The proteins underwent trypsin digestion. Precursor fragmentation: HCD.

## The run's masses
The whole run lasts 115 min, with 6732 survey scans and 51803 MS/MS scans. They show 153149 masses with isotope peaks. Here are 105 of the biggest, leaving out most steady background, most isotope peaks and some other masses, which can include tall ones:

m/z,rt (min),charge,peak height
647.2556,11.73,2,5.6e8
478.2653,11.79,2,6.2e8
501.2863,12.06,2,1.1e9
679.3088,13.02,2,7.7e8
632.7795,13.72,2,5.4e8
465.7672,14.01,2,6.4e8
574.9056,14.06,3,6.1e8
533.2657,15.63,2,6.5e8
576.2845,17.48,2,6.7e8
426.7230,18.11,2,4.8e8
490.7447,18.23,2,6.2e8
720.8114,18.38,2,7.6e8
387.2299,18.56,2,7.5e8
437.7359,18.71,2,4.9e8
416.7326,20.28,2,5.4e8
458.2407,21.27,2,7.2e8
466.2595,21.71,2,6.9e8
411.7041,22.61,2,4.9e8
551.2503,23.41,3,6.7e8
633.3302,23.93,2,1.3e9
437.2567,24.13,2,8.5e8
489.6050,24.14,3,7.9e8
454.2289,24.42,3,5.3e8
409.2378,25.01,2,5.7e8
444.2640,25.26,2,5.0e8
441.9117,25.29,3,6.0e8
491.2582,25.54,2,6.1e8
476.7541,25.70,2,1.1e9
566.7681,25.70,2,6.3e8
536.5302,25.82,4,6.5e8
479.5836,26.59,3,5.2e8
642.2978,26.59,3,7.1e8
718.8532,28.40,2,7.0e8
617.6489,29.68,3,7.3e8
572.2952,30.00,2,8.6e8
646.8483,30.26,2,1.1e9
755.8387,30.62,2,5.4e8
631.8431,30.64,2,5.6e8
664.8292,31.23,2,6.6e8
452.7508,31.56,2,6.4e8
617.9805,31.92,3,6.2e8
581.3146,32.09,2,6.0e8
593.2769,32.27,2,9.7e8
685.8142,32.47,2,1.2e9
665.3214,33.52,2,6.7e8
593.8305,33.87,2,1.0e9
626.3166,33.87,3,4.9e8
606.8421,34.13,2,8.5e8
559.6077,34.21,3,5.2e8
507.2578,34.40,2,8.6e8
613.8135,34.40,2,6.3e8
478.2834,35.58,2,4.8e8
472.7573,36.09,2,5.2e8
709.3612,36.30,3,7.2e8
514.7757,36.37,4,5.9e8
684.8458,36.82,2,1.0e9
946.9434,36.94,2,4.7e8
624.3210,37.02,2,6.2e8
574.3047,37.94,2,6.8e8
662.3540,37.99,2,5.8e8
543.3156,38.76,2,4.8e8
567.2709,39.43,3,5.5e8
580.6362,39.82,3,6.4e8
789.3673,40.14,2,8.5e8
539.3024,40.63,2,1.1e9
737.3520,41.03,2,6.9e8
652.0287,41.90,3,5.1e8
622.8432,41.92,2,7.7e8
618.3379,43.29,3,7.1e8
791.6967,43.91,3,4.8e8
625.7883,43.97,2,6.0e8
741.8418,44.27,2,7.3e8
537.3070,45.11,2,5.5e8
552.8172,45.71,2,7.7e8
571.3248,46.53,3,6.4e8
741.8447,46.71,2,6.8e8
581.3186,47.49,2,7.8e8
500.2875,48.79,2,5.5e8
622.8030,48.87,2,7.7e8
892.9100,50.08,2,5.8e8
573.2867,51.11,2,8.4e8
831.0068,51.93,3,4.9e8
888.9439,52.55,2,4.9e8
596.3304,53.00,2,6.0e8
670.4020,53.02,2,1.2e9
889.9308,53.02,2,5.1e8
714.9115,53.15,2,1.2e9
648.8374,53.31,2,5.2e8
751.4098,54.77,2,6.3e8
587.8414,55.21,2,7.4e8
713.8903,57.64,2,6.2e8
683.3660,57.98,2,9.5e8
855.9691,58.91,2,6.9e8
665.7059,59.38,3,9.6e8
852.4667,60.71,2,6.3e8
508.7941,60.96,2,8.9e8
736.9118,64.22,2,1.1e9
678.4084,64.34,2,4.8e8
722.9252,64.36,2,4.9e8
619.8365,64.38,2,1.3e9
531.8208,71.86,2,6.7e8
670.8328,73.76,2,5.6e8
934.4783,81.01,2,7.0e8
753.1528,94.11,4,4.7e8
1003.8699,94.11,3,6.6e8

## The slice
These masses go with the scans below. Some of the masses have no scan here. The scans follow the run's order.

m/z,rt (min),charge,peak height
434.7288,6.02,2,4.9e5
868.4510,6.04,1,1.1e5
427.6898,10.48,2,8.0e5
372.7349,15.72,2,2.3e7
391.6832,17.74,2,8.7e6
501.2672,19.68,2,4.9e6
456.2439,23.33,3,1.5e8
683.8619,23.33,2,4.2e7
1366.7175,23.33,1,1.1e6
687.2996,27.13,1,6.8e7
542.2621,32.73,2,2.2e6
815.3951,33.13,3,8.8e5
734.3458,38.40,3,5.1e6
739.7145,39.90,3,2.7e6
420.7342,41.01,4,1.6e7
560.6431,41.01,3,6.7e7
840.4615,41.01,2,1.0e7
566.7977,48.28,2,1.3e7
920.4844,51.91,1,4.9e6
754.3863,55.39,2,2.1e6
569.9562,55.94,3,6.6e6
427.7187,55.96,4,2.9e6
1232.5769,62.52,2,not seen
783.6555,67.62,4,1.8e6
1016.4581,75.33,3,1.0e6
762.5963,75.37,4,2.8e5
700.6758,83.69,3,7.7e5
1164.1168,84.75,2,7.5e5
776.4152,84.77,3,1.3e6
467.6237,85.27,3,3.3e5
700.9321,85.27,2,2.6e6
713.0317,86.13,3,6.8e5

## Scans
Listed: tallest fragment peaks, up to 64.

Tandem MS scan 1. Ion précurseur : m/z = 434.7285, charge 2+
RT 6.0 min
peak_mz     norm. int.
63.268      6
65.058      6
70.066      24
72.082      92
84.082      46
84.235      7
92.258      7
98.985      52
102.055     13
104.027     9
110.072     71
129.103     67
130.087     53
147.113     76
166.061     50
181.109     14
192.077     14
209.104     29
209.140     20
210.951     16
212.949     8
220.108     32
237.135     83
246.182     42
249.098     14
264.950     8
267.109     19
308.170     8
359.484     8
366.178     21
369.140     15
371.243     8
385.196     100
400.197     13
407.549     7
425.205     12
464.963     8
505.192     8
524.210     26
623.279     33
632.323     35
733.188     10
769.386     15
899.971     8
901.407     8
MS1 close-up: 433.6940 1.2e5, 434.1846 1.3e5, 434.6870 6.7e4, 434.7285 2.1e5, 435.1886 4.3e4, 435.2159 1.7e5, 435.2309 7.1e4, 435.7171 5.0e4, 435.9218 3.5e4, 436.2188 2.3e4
Best hit: VHEQEVK, very likely
Assigned peaks: imm. V = 72.082, imm. K-NH3 = 84.082, imm. E = 102.055, imm. H = 110.072, y1-H2O = 129.103, y1-NH3 = 130.087, y1 = 147.113, a2 = 209.140, b2 = 237.135, y2 = 246.182, internal HE-H2O = 249.098, internal HE = 267.109, b3 = 366.178, y6(2+) = 385.196, internal HEQE = 524.210, b5 = 623.279, y5 = 632.323, y6 = 769.386

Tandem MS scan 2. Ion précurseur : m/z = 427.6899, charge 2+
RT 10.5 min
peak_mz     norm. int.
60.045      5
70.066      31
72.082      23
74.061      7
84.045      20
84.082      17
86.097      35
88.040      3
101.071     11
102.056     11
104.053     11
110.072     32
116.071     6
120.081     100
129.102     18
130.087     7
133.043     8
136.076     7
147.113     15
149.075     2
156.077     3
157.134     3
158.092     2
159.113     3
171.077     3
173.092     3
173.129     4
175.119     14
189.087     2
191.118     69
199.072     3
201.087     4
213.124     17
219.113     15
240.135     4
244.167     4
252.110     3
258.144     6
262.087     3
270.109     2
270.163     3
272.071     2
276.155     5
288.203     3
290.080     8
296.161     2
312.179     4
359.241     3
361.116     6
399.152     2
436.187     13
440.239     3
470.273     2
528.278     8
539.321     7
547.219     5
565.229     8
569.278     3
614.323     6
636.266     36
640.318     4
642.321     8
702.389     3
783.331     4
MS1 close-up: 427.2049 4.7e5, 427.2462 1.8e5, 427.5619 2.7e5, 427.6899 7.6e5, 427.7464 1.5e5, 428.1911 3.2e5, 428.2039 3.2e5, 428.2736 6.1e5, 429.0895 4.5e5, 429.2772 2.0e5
Best hit: AFAEC(cam)EK, near certain
Assigned peaks: imm. E-H2O = 84.045, imm. K-NH3 = 84.082, imm. E = 102.056, imm. F = 120.081, y1-H2O = 129.102, y1-NH3 = 130.087, imm. C(cam) = 133.043, y1 = 147.113, internal AE-CO = 173.092, a2 = 191.118, internal AE = 201.087, b2 = 219.113, y2-H2O = 258.144, internal EC(cam)-CO = 262.087, internal EC(cam)-H2O = 272.071, y2 = 276.155, internal EC(cam) = 290.080, internal AEC(cam) = 361.116, y3 = 436.187, y4-H2O = 547.219, y4 = 565.229, y5 = 636.266, y6 = 783.331

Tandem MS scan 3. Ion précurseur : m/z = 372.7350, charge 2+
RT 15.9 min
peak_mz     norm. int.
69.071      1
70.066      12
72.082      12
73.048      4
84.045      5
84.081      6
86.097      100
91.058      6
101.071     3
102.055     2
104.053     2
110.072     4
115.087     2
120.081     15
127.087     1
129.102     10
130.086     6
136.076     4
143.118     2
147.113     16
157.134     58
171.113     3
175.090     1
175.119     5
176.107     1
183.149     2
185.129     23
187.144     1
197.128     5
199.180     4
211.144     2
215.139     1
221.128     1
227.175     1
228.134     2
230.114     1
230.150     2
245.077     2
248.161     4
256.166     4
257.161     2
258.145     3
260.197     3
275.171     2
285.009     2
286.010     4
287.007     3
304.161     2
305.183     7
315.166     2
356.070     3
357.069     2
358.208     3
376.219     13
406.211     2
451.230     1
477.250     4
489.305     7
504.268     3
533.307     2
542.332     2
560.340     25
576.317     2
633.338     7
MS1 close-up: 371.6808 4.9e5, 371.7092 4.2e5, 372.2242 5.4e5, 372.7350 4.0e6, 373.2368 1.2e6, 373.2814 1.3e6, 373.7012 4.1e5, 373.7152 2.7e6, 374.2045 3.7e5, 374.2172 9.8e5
Best hit: ALALGATK, likely
Assigned peaks: imm. K-NH3 = 84.081, imm. L/I = 86.097, y1-H2O = 129.102, y1-NH3 = 130.086, internal LG-CO = 143.118, y1 = 147.113, a2 = 157.134, internal LG = 171.113, b2 = 185.129, internal GAT = 230.114, y2-H2O = 230.150, y2 = 248.161, b3 = 256.166, y4-H2O = 358.208, y4 = 376.219, y5 = 489.305, y6-H2O = 542.332, y6 = 560.340

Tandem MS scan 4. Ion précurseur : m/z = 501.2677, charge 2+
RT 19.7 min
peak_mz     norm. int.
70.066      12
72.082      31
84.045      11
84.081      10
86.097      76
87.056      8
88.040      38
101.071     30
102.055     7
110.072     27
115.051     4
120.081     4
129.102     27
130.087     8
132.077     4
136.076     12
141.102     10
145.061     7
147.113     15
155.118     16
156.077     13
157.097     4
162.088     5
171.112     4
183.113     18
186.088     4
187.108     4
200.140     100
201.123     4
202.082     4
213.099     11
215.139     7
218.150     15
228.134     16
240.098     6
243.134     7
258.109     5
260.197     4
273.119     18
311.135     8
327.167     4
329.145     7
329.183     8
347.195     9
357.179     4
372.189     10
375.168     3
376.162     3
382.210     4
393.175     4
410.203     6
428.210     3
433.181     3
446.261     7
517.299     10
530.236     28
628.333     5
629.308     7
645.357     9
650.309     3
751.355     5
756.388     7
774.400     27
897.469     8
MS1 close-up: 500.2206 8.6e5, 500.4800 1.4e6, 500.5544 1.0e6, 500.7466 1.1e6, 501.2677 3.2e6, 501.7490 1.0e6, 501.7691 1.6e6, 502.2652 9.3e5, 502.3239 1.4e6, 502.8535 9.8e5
Best hit: NIEQAVEAK, near certain
Assigned peaks: imm. V = 72.082, imm. E-H2O = 84.045, imm. K-NH3 = 84.081, imm. L/I = 86.097, a1 = 87.056, imm. Q = 101.071, imm. E = 102.055, y1-H2O = 129.102, y1-NH3 = 130.087, y1 = 147.113, internal AV = 171.112, a2 = 200.140, y2-NH3 = 201.123, internal IE-CO = 215.139, y2 = 218.150, b2 = 228.134, internal EQ-H2O = 240.098, internal IE = 243.134, internal EQ = 258.109, internal EQA-H2O = 311.135, internal EQA = 329.145, a3 = 329.183, y3 = 347.195, b3 = 357.179, y4 = 446.261, y5 = 517.299, y6-NH3 = 628.333, y6 = 645.357, y7-H2O = 756.388, y7 = 774.400

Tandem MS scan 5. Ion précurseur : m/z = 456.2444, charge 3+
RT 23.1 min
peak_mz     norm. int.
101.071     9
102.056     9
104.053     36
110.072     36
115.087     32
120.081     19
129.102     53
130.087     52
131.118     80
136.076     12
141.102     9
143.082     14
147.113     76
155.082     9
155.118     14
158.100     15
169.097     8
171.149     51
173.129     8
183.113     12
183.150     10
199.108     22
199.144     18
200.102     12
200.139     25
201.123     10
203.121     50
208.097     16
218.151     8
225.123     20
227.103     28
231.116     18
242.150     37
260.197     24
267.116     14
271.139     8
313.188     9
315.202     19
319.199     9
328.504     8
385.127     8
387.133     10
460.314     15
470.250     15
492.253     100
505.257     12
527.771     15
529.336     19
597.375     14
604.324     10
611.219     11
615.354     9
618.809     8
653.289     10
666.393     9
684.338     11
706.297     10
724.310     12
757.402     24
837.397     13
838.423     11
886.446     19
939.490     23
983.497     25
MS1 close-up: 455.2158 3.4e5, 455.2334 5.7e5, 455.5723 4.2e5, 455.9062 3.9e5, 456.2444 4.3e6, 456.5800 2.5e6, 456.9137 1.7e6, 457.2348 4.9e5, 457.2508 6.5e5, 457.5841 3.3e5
Best hit: LQAAPEC(cam)HSLLK, near certain
Assigned peaks: imm. Q = 101.071, imm. E = 102.056, imm. H = 110.072, y1-H2O = 129.102, y1-NH3 = 130.087, y1 = 147.113, b2-NH3 = 225.123, b2 = 242.150, y2 = 260.197, internal QAA = 271.139, b3 = 313.188, internal C(cam)HS = 385.127, internal PEC(cam) = 387.133, y4 = 460.314, y8(2+) = 492.253, y9(2+) = 527.771, y5 = 597.375, y11-NH3(2+) = 618.809, internal PEC(cam)HSL = 724.310, y6 = 757.402, y7 = 886.446, y8 = 983.497
Looks chimeric with: VVMVTGDHPITAK (3+, m/z 456.58): b2 = 199.144, y2 = 218.151, y3 = 319.199, y5 = 529.336, y6 = 666.393, y9 = 939.490

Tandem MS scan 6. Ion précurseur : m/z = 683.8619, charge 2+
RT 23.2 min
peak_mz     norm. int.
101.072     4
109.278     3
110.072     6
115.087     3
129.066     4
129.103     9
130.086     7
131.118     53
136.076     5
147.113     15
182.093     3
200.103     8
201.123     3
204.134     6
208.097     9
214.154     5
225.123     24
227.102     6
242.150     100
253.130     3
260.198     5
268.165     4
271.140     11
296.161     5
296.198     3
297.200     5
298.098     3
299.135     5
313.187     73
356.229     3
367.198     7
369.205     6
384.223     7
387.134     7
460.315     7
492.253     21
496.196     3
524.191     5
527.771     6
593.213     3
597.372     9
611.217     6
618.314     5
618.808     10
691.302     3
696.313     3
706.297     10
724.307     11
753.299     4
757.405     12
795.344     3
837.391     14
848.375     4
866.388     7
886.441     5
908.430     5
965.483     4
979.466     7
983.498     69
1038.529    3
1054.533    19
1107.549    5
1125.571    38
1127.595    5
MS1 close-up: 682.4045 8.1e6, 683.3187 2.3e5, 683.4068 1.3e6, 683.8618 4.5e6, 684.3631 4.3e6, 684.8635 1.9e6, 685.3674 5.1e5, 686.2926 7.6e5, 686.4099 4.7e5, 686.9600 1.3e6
Same neutral mass as scan 5, in a different charge state and at about the same time. Recurring here: that scan's y2, y4, y5, y6, y7, y8, y8(2+) and y9(2+).
Best hit: LQAAPEC(cam)HSLLK, near certain
Assigned peaks: imm. Q = 101.072, imm. H = 110.072, y1-H2O = 129.103, y1-NH3 = 130.086, y1 = 147.113, internal QA = 200.103, internal SL = 201.123, a2 = 214.154, b2-NH3 = 225.123, internal PE = 227.102, b2 = 242.150, y2 = 260.198, internal QAA = 271.140, b3-NH3 = 296.161, internal C(cam)H = 298.098, b3 = 313.187, a4 = 356.229, b4-NH3 = 367.198, b4 = 384.223, internal PEC(cam) = 387.134, y4 = 460.315, y8(2+) = 492.253, internal PEC(cam)H = 524.191, y9(2+) = 527.771, y5 = 597.372, y11-H2O(2+) = 618.314, y11-NH3(2+) = 618.808, internal PEC(cam)HSL = 724.307, y6 = 757.405, y7 = 886.441, y8-H2O = 965.483, y8 = 983.498, y9 = 1054.533, y10 = 1125.571

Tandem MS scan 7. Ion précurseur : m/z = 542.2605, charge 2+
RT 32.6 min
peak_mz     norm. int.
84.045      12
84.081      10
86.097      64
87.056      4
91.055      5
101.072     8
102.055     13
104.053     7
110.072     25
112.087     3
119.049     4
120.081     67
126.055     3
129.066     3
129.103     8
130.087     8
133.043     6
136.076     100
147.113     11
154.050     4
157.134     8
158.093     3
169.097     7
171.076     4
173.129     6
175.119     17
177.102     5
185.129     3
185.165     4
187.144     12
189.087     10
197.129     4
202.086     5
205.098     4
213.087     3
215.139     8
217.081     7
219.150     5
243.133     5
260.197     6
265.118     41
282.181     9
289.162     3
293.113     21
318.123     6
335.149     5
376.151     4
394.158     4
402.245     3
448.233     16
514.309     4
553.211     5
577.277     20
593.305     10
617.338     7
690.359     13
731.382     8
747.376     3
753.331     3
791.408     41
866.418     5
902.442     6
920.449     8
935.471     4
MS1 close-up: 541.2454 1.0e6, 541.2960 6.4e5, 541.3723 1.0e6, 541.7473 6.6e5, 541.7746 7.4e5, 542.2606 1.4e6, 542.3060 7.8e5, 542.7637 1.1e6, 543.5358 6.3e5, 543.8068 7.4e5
Best hit: YETLELC(cam)R, near certain
Assigned peaks: imm. E-H2O = 84.045, imm. L/I = 86.097, imm. E = 102.055, imm. R-NH3 = 112.087, imm. C(cam) = 133.043, imm. Y = 136.076, y1-NH3 = 158.093, y1 = 175.119, internal TL-CO = 187.144, internal TL-H2O = 197.129, internal TL = 215.139, internal LE = 243.133, a2 = 265.118, b2 = 293.113, y2-NH3 = 318.123, y2 = 335.149, b3-H2O = 376.151, b3 = 394.158, y3 = 448.233, y4 = 577.277, y5 = 690.359, y6 = 791.408, y7-H2O = 902.442, y7 = 920.449

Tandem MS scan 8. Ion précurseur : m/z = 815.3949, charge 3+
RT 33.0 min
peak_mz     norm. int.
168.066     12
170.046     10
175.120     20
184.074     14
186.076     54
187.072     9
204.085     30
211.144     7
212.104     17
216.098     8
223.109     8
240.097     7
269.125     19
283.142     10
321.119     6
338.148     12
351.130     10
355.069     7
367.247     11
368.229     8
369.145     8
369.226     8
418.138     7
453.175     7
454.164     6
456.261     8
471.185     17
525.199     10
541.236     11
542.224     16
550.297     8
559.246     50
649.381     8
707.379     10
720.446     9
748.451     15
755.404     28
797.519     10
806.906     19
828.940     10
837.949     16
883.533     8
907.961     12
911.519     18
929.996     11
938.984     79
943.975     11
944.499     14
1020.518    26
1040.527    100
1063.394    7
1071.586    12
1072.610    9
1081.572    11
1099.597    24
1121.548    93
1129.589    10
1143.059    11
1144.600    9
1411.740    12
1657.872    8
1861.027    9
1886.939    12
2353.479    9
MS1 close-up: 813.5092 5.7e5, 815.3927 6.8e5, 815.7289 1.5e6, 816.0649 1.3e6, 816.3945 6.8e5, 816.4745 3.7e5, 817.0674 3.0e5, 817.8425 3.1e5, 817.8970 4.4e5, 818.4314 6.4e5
Best hit: PIRPGQVYTSPSAGMSQGAPNGSNA, very likely
Assigned peaks: b3-H2O(2+) = 175.120, y2-NH3 = 187.072, b2 = 211.144, internal SAG = 216.098, internal PNG = 269.125, internal PGQ = 283.142, b3 = 367.247, b8(2+) = 456.261, y6-H2O = 541.236, y6-NH3 = 542.224, b10(2+) = 550.297, y6 = 559.246, b6 = 649.381, b7 = 748.451, b16-NH3(2+) = 806.906, b18(2+) = 907.961, b8 = 911.519, b10 = 1099.597, b14 = 1411.740

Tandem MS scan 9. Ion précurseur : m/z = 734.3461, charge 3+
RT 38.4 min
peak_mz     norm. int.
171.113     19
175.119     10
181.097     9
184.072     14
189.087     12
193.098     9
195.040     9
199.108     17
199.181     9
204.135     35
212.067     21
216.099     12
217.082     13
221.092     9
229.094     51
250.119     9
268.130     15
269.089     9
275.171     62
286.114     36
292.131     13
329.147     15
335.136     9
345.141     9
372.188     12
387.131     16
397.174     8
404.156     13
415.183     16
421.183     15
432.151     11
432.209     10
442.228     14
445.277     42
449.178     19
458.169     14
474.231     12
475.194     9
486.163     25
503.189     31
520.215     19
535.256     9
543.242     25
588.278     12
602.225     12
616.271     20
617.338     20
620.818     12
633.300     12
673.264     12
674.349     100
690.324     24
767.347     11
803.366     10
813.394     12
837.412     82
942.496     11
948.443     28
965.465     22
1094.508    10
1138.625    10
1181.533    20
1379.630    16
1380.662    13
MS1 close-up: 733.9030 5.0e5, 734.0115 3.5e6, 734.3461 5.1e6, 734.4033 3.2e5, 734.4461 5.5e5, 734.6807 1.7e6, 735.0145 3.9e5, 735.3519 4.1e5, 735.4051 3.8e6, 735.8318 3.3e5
Best hit: NNGYAISTPTSEQYGGDGIAGK as its M+1 isotope, near certain
Assigned peaks: internal GI = 171.113, internal TP-H2O = 181.097, internal ST = 189.087, internal GY-CO = 193.098, internal TP = 199.108, y2 = 204.135, b2-NH3 = 212.067, internal SE = 217.082, internal GY = 221.092, b2 = 229.094, b3-NH3 = 269.089, y3 = 275.171, b3 = 286.114, internal QY = 292.131, internal NGY = 335.136, internal SEQ = 345.141, internal PTSE = 415.183, a4 = 421.183, b4-NH3 = 432.151, y5 = 445.277, b4 = 449.178, y10-H2O(2+) = 474.231, b5-NH3 = 503.189, b5 = 520.215, internal PTSEQ = 543.242, b6-NH3 = 616.271, b6 = 633.300, y8 = 674.349, y14(2+) = 690.324, b8-H2O = 803.366, y9 = 837.412, y10-NH3 = 948.443, y10 = 965.465, y11 = 1094.508, y12 = 1181.533, y14 = 1379.630

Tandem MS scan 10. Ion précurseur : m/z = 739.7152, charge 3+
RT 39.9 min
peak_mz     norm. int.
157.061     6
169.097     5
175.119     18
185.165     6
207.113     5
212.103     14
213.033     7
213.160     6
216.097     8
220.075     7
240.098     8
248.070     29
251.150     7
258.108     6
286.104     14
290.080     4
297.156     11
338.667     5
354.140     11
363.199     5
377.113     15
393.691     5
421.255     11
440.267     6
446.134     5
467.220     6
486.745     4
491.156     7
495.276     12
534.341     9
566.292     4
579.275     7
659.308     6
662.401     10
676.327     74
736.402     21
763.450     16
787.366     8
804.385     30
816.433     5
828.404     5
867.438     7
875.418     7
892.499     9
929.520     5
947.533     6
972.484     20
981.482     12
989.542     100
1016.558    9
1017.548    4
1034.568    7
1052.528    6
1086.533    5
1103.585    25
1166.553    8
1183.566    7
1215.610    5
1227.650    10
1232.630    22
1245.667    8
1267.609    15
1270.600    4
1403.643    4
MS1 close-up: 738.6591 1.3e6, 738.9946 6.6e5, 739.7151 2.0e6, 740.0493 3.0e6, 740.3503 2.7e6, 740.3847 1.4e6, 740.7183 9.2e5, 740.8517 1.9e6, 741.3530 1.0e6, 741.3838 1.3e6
Best hit: EQNLVLHLSPNPAQPSTSER, near certain
Assigned peaks: y1 = 175.119, b2-H2O = 240.098, b2 = 258.108, internal PAQ = 297.156, y6(2+) = 338.667, b3-H2O = 354.140, y7-H2O(2+) = 393.691, b4-H2O = 467.220, y9(2+) = 486.745, b5-H2O = 566.292, y5 = 579.275, y6-NH3 = 659.308, y6 = 676.327, y7-NH3 = 787.366, y7 = 804.385, b7-H2O = 816.433, y8 = 875.418, b8-H2O = 929.520, b8 = 947.533, y9 = 972.484, b9-H2O = 1016.558, b9-NH3 = 1017.548, b9 = 1034.568, y10 = 1086.533, y11-NH3 = 1166.553, y11 = 1183.566, b11-H2O = 1227.650, b11 = 1245.667, y12 = 1270.600

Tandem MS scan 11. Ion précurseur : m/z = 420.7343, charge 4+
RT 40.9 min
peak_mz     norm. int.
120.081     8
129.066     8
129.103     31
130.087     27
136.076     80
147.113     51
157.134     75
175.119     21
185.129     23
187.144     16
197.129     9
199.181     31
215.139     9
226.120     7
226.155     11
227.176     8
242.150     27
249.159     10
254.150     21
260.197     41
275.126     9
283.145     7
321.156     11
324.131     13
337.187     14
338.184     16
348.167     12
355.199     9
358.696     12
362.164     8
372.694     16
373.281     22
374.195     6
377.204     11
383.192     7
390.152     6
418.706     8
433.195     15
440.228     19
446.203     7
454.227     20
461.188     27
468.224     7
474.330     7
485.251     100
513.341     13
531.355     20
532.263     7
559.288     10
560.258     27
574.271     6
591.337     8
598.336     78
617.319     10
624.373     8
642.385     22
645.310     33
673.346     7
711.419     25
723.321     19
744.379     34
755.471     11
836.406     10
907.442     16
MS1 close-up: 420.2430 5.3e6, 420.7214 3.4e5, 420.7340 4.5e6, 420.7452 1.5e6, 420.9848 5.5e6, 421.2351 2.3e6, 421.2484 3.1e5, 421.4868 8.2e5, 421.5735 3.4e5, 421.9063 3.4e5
Best hit: ALADHHVYLEGTLLK, near certain
Assigned peaks: y1-H2O = 129.103, y1-NH3 = 130.087, imm. Y = 136.076, y1 = 147.113, a2 = 157.134, b2 = 185.129, y3(2+) = 187.144, internal TL-H2O = 197.129, internal LL-CO = 199.181, internal TL = 215.139, internal LL = 227.176, y2 = 260.197, internal HH = 275.126, internal ADH = 324.131, b7(2+) = 372.694, y3 = 373.281, internal HHV = 374.195, internal DHH = 390.152, b8(2+) = 454.227, internal ADHH = 461.188, y4 = 474.330, y5-H2O = 513.341, y5 = 531.355, a6 = 617.319, y6-H2O = 642.385, b6 = 645.310, b7 = 744.379, y7-H2O = 755.471, b8 = 907.442

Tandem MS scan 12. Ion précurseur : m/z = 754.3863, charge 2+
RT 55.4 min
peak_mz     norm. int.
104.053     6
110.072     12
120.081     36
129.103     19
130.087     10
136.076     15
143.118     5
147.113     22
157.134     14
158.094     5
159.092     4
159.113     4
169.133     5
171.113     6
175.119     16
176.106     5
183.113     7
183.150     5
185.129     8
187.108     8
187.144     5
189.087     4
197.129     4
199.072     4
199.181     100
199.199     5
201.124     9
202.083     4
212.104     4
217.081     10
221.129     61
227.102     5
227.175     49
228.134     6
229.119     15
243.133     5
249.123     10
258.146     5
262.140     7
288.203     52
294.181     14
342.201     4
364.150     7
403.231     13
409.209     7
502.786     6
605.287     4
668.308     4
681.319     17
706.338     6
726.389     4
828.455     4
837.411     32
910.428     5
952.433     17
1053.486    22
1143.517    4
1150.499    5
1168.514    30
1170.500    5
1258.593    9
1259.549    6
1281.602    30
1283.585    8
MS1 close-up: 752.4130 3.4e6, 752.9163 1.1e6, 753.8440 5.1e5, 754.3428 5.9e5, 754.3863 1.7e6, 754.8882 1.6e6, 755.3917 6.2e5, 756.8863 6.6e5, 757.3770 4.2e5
Best hit: LIIDTDGVYDDIR, near certain
Assigned peaks: imm. Y = 136.076, y1-NH3 = 158.094, y1 = 175.119, internal DT-CO = 189.087, internal DT-H2O = 199.072, a2 = 199.181, internal ID-CO = 201.124, internal DT = 217.081, b2 = 227.175, internal ID = 229.119, y2 = 288.203, internal IID = 342.201, y3 = 403.231, y5 = 681.319, y7 = 837.411, y8 = 952.433, y9 = 1053.486, y10-H2O = 1150.499, y10 = 1168.514, y11 = 1281.602

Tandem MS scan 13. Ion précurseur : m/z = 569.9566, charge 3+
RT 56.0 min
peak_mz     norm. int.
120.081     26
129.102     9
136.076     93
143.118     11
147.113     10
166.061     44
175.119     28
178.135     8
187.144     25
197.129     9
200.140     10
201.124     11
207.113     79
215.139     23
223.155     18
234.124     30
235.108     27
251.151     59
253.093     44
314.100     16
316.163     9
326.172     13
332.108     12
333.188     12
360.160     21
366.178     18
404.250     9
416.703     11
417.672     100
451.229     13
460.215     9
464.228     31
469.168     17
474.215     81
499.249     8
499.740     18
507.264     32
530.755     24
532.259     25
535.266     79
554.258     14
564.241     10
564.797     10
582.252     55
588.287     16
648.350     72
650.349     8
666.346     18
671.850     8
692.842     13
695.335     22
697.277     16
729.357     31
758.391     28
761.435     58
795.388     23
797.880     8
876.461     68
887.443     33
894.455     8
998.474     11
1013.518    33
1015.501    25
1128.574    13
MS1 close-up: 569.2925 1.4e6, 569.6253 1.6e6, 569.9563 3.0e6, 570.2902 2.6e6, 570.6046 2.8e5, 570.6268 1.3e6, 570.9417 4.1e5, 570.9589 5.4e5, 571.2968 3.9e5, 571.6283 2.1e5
Best hit: IHDSEIHDLLAMASR, near certain
Assigned peaks: y1 = 175.119, a2 = 223.155, b2 = 251.151, internal HD = 253.093, internal DSE-H2O = 314.100, y3-NH3 = 316.163, internal DSE = 332.108, y3 = 333.188, b3 = 366.178, b7(2+) = 416.703, y4 = 464.228, internal HDSE = 469.168, b8(2+) = 474.215, y9(2+) = 507.264, b9(2+) = 530.755, y14(3+) = 532.259, y5 = 535.266, a5 = 554.258, b5-H2O = 564.241, b5 = 582.252, y6 = 648.350, y12(2+) = 671.850, b6 = 695.335, y13(2+) = 729.357, y7 = 761.435, y14(2+) = 797.880, y8 = 876.461, y9 = 1013.518
Looks chimeric with: AYELTLQEGLHFER (3+, m/z 569.29): b2 = 235.108, y3 = 451.229, y4 = 588.287, y6 = 758.391, y7 = 887.443, y8 = 1015.501, y9 = 1128.574

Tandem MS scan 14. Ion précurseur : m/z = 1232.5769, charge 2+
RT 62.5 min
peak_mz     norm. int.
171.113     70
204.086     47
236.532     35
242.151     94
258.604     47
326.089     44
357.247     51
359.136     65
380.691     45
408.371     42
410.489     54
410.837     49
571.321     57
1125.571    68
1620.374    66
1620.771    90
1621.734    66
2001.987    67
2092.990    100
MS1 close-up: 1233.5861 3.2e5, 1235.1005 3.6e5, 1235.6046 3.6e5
Best hit: GIAMPTC(cam)ISIDNC(cam)IC(cam)HYTPLK, toss-up
Assigned peaks: b2 = 171.113, b3 = 242.151, y3 = 357.247, internal PTC(cam) = 359.136, y13 = 1620.771

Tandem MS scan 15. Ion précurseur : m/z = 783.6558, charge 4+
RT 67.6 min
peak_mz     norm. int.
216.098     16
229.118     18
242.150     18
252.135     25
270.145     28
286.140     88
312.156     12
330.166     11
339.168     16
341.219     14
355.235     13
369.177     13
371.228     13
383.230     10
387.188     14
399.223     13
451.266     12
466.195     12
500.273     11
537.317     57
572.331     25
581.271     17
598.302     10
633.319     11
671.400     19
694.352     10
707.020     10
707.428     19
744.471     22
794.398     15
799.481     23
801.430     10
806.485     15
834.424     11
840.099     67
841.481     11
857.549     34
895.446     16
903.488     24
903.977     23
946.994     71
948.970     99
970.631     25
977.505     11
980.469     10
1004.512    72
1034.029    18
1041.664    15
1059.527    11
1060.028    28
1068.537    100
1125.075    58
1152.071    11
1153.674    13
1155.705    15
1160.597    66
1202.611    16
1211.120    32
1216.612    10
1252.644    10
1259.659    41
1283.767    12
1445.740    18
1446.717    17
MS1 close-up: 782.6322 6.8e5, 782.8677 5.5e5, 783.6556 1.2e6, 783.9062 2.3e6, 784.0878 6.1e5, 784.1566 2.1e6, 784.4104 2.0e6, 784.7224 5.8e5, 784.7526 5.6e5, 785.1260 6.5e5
Best hit: GIDITNPTALQDSGFRPSQEYGIVHFLR, near certain
Assigned peaks: internal TN = 216.098, internal ID = 229.118, internal LQ = 242.150, internal PTA-H2O = 252.135, internal PTA = 270.145, b3 = 286.140, internal DIT-H2O = 312.156, internal DIT = 330.166, a4 = 371.228, internal PTAL = 383.230, b4 = 399.223, b5 = 500.273, y4 = 572.331, y5 = 671.400, b8-H2O = 794.398, y13(2+) = 801.430, y22(3+) = 840.099, y16(2+) = 946.994, y17(2+) = 1004.512, y18-H2O(2+) = 1059.527, y18-NH3(2+) = 1060.028, y18(2+) = 1068.537, y19(2+) = 1125.075, y20-NH3(2+) = 1152.071, y20(2+) = 1160.597, y21-NH3(2+) = 1202.611, y21(2+) = 1211.120, y22(2+) = 1259.659

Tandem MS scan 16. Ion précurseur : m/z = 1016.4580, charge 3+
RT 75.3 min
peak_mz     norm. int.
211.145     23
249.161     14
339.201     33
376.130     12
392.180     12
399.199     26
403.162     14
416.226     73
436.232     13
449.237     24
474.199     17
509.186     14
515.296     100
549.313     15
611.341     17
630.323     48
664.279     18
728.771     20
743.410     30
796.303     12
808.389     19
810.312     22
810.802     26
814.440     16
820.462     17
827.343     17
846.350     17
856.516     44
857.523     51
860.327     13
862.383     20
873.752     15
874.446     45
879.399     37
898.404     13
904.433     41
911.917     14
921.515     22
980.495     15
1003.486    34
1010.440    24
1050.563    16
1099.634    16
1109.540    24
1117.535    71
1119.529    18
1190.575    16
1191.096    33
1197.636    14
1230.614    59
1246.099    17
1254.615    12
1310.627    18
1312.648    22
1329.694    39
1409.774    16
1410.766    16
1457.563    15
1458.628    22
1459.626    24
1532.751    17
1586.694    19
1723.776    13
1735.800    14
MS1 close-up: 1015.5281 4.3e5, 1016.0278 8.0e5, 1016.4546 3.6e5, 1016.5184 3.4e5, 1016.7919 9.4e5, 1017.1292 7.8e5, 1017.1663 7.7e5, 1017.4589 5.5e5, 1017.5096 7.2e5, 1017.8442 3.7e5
Best hit: C(cam)TNC(cam)GEAPDHWQYVVLNEMLDVPGSR, very likely
Assigned peaks: b3 = 376.130, y4-NH3 = 399.199, y4 = 416.226, y5 = 515.296, y6 = 630.323, b12(2+) = 728.771, y7 = 743.410, b13(2+) = 810.312, y8 = 874.446, y9 = 1003.486, precursor-H2O(3+) = 1010.440, y10 = 1117.535, y19-NH3(2+) = 1119.529, y11 = 1230.614, y12-NH3 = 1312.648, y12 = 1329.694, y13-H2O = 1410.766

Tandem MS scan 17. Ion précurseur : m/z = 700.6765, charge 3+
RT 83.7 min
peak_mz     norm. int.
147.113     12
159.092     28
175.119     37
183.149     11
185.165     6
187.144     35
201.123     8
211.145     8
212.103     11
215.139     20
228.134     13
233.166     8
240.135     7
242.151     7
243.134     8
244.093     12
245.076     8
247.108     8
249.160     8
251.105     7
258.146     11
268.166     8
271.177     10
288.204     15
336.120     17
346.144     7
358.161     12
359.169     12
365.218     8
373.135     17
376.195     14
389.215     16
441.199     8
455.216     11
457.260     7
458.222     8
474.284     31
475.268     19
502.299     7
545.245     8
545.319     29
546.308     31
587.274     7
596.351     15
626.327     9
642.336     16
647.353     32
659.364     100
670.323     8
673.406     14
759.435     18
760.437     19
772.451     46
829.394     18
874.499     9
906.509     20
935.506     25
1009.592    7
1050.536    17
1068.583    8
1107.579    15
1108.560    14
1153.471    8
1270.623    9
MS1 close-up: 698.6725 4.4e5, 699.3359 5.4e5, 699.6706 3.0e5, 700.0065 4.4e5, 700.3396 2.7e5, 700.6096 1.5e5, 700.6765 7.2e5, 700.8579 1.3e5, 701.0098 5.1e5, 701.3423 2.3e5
Best hit: TLQDELEYGDYLNAWLR as its M+1 isotope, near certain
Assigned peaks: imm. W = 159.092, y1 = 175.119, a2 = 187.144, b2 = 215.139, internal LN = 228.134, internal LQ = 242.151, internal EL = 243.134, internal QD = 244.093, internal DE = 245.076, y2-NH3 = 271.177, y2 = 288.204, internal YGD = 336.120, internal DEL = 358.161, internal QDE = 373.135, b4-NH3 = 441.199, y3-NH3 = 457.260, b4 = 458.222, y3 = 474.284, y4 = 545.319, b5 = 587.274, y5-NH3 = 642.336, y5 = 659.364, y6 = 772.451, b7 = 829.394, y7 = 935.506, y8 = 1050.536, y10 = 1270.623

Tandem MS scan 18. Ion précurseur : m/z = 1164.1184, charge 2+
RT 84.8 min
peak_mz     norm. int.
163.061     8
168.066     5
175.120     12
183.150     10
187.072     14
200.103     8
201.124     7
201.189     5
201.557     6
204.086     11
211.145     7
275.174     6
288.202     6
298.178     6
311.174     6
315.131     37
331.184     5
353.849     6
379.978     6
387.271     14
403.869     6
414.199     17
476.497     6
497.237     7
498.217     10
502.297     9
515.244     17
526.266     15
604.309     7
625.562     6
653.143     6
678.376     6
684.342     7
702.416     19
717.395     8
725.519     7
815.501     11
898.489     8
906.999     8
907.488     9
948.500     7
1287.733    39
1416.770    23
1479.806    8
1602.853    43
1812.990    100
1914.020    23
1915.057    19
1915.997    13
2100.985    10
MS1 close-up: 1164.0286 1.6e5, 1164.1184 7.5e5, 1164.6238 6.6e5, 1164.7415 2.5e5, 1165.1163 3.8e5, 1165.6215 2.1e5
Best hit: DAQVTPIWEGTTNVLSLDVLR, near certain
Assigned peaks: y1 = 175.120, internal PI-CO = 183.150, b2 = 187.072, internal AQ = 200.103, internal VT = 201.124, internal PI = 211.145, y2 = 288.202, internal VTP = 298.178, b3 = 315.131, y3 = 387.271, b4 = 414.199, b5-H2O = 497.237, b5-NH3 = 498.217, y4 = 502.297, b5 = 515.244, internal PIWE = 526.266, y6 = 702.416, y7 = 815.501, y16-NH3(2+) = 898.489, y16(2+) = 906.999, y12 = 1287.733, y13 = 1416.770, y14 = 1602.853, y16 = 1812.990

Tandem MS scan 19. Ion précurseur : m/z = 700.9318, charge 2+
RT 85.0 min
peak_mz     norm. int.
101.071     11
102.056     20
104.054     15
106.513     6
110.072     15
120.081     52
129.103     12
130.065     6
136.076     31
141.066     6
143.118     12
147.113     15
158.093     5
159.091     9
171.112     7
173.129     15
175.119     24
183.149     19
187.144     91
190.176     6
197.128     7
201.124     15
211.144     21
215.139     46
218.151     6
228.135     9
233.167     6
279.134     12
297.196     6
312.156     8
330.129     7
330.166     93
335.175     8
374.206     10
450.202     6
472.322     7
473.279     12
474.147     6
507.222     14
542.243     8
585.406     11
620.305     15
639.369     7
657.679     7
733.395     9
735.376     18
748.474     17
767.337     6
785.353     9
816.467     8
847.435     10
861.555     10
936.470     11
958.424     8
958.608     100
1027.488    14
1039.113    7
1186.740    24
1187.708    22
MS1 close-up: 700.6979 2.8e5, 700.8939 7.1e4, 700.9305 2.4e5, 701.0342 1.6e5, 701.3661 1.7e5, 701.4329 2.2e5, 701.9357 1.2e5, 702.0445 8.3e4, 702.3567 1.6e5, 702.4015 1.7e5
Best hit: TLDLPLYILAIR, near certain
Assigned peaks: imm. Y = 136.076, y1-NH3 = 158.093, y1 = 175.119, internal LP-CO = 183.149, a2 = 187.144, b2-H2O = 197.128, internal LP = 211.144, b2 = 215.139, b3-H2O = 312.156, b3 = 330.166, internal PLY = 374.206, y4 = 472.322, y5 = 585.406, y6 = 748.474, y7 = 861.555, y8 = 958.608
Looks chimeric with: EQFHATAIEILNLLGDGMK (3+, m/z 700.70): y1 = 147.113, y3 = 335.175, y4 = 450.202, y5 = 507.222, y6 = 620.305, y7 = 733.395, b7 = 785.353, y8 = 847.435, b9 = 1027.488

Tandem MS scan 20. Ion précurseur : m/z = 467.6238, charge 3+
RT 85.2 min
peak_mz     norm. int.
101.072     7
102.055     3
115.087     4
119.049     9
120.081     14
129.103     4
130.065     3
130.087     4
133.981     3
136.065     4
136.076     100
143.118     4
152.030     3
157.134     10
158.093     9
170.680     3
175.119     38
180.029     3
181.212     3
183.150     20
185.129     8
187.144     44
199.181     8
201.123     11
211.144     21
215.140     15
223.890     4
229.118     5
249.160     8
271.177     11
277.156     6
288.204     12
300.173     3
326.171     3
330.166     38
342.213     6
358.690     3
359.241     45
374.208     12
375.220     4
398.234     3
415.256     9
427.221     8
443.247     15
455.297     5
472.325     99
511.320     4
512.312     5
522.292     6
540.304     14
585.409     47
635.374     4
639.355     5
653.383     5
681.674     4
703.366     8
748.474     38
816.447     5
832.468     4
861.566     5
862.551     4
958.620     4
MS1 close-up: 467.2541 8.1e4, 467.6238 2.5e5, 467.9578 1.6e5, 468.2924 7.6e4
The same neutral mass as scan 19, at another charge and at about the same time. Shared peaks include scan 19's b2, b3, y1, y4, y5 and y6.
Best hit: TLDLPLYILAIR, near certain
Assigned peaks: imm. Y = 136.076, internal LA-CO = 157.134, y1-NH3 = 158.093, y1 = 175.119, internal LP-CO = 183.150, internal LA = 185.129, a2 = 187.144, internal LD-CO = 201.123, internal LP = 211.144, b2 = 215.140, internal LD = 229.118, internal LY-CO = 249.160, y2-NH3 = 271.177, internal LY = 277.156, y2 = 288.204, internal DLP = 326.171, b3 = 330.166, y3-NH3 = 342.213, y3 = 359.241, internal PLY = 374.208, a4 = 415.256, b4 = 443.247, y4-NH3 = 455.297, y4 = 472.325, a5 = 512.312, b5-H2O = 522.292, b5 = 540.304, y5 = 585.409, b6-H2O = 635.374, b6 = 653.383, y6 = 748.474, b7 = 816.447

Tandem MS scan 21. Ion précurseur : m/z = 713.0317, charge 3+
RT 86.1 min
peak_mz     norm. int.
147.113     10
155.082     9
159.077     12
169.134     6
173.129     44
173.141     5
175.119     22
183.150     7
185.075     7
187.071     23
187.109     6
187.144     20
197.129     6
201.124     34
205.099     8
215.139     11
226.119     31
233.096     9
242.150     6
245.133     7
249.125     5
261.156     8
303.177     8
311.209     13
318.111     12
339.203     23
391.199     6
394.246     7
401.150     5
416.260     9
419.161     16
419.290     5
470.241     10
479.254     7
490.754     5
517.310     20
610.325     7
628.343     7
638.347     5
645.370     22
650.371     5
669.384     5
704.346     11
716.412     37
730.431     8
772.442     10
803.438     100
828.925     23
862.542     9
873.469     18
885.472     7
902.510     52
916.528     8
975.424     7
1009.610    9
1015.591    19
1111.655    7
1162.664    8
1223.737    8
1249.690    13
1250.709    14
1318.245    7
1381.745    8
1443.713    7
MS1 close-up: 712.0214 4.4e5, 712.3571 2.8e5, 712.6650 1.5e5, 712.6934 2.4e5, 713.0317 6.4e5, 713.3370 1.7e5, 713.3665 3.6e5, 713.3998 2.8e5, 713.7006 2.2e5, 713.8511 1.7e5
Best hit: GEMTPGALMSFLVSAQTIQR, near certain
Assigned peaks: internal PG = 155.082, a2 = 159.077, y1 = 175.119, b2 = 187.071, internal VS = 187.109, internal TI-CO = 187.144, internal TI-H2O = 197.129, internal MT-CO = 205.099, internal TI = 215.139, internal PGA = 226.119, internal MT = 233.096, internal IQ = 242.150, internal LM = 245.133, y2 = 303.177, b3 = 318.111, internal PGAL = 339.203, b4-H2O = 401.150, y3 = 416.260, b4 = 419.161, internal PGALM = 470.241, y4 = 517.310, y5-NH3 = 628.343, y5 = 645.370, y6 = 716.412, y7 = 803.438, y8-NH3 = 885.472, y8 = 902.510, b10 = 975.424, y9 = 1015.591, y10 = 1162.664, y11 = 1249.690

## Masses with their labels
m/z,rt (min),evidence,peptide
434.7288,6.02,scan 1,VHEQEVK
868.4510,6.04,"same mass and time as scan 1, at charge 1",VHEQEVK
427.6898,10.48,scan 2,AFAEC(cam)EK
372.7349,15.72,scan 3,ALALGATK (uncertain)
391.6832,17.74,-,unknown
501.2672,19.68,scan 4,NIEQAVEAK
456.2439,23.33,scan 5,LQAAPEC(cam)HSLLK
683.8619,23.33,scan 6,LQAAPEC(cam)HSLLK
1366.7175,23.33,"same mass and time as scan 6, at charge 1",LQAAPEC(cam)HSLLK
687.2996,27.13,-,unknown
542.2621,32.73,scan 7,YETLELC(cam)R
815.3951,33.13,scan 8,PIRPGQVYTSPSAGMSQGAPNGSNA
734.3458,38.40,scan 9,NNGYAISTPTSEQYGGDGIAGK as its M+1 isotope
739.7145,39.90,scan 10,EQNLVLHLSPNPAQPSTSER
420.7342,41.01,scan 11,ALADHHVYLEGTLLK
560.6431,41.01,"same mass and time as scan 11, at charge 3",ALADHHVYLEGTLLK
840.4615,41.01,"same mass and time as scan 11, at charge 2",ALADHHVYLEGTLLK
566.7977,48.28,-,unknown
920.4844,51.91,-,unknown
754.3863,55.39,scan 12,LIIDTDGVYDDIR
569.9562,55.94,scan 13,IHDSEIHDLLAMASR
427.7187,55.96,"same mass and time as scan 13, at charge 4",IHDSEIHDLLAMASR
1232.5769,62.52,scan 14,GIAMPTC(cam)ISIDNC(cam)IC(cam)HYTPLK (uncertain)
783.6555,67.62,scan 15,GIDITNPTALQDSGFRPSQEYGIVHFLR
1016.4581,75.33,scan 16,C(cam)TNC(cam)GEAPDHWQYVVLNEMLDVPGSR
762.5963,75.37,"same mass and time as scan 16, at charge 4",C(cam)TNC(cam)GEAPDHWQYVVLNEMLDVPGSR
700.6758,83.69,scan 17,TLQDELEYGDYLNAWLR as its M+1 isotope
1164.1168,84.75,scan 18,DAQVTPIWEGTTNVLSLDVLR
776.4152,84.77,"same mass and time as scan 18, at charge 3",DAQVTPIWEGTTNVLSLDVLR
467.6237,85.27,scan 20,TLDLPLYILAIR
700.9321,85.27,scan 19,TLDLPLYILAIR
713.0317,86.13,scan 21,GEMTPGALMSFLVSAQTIQR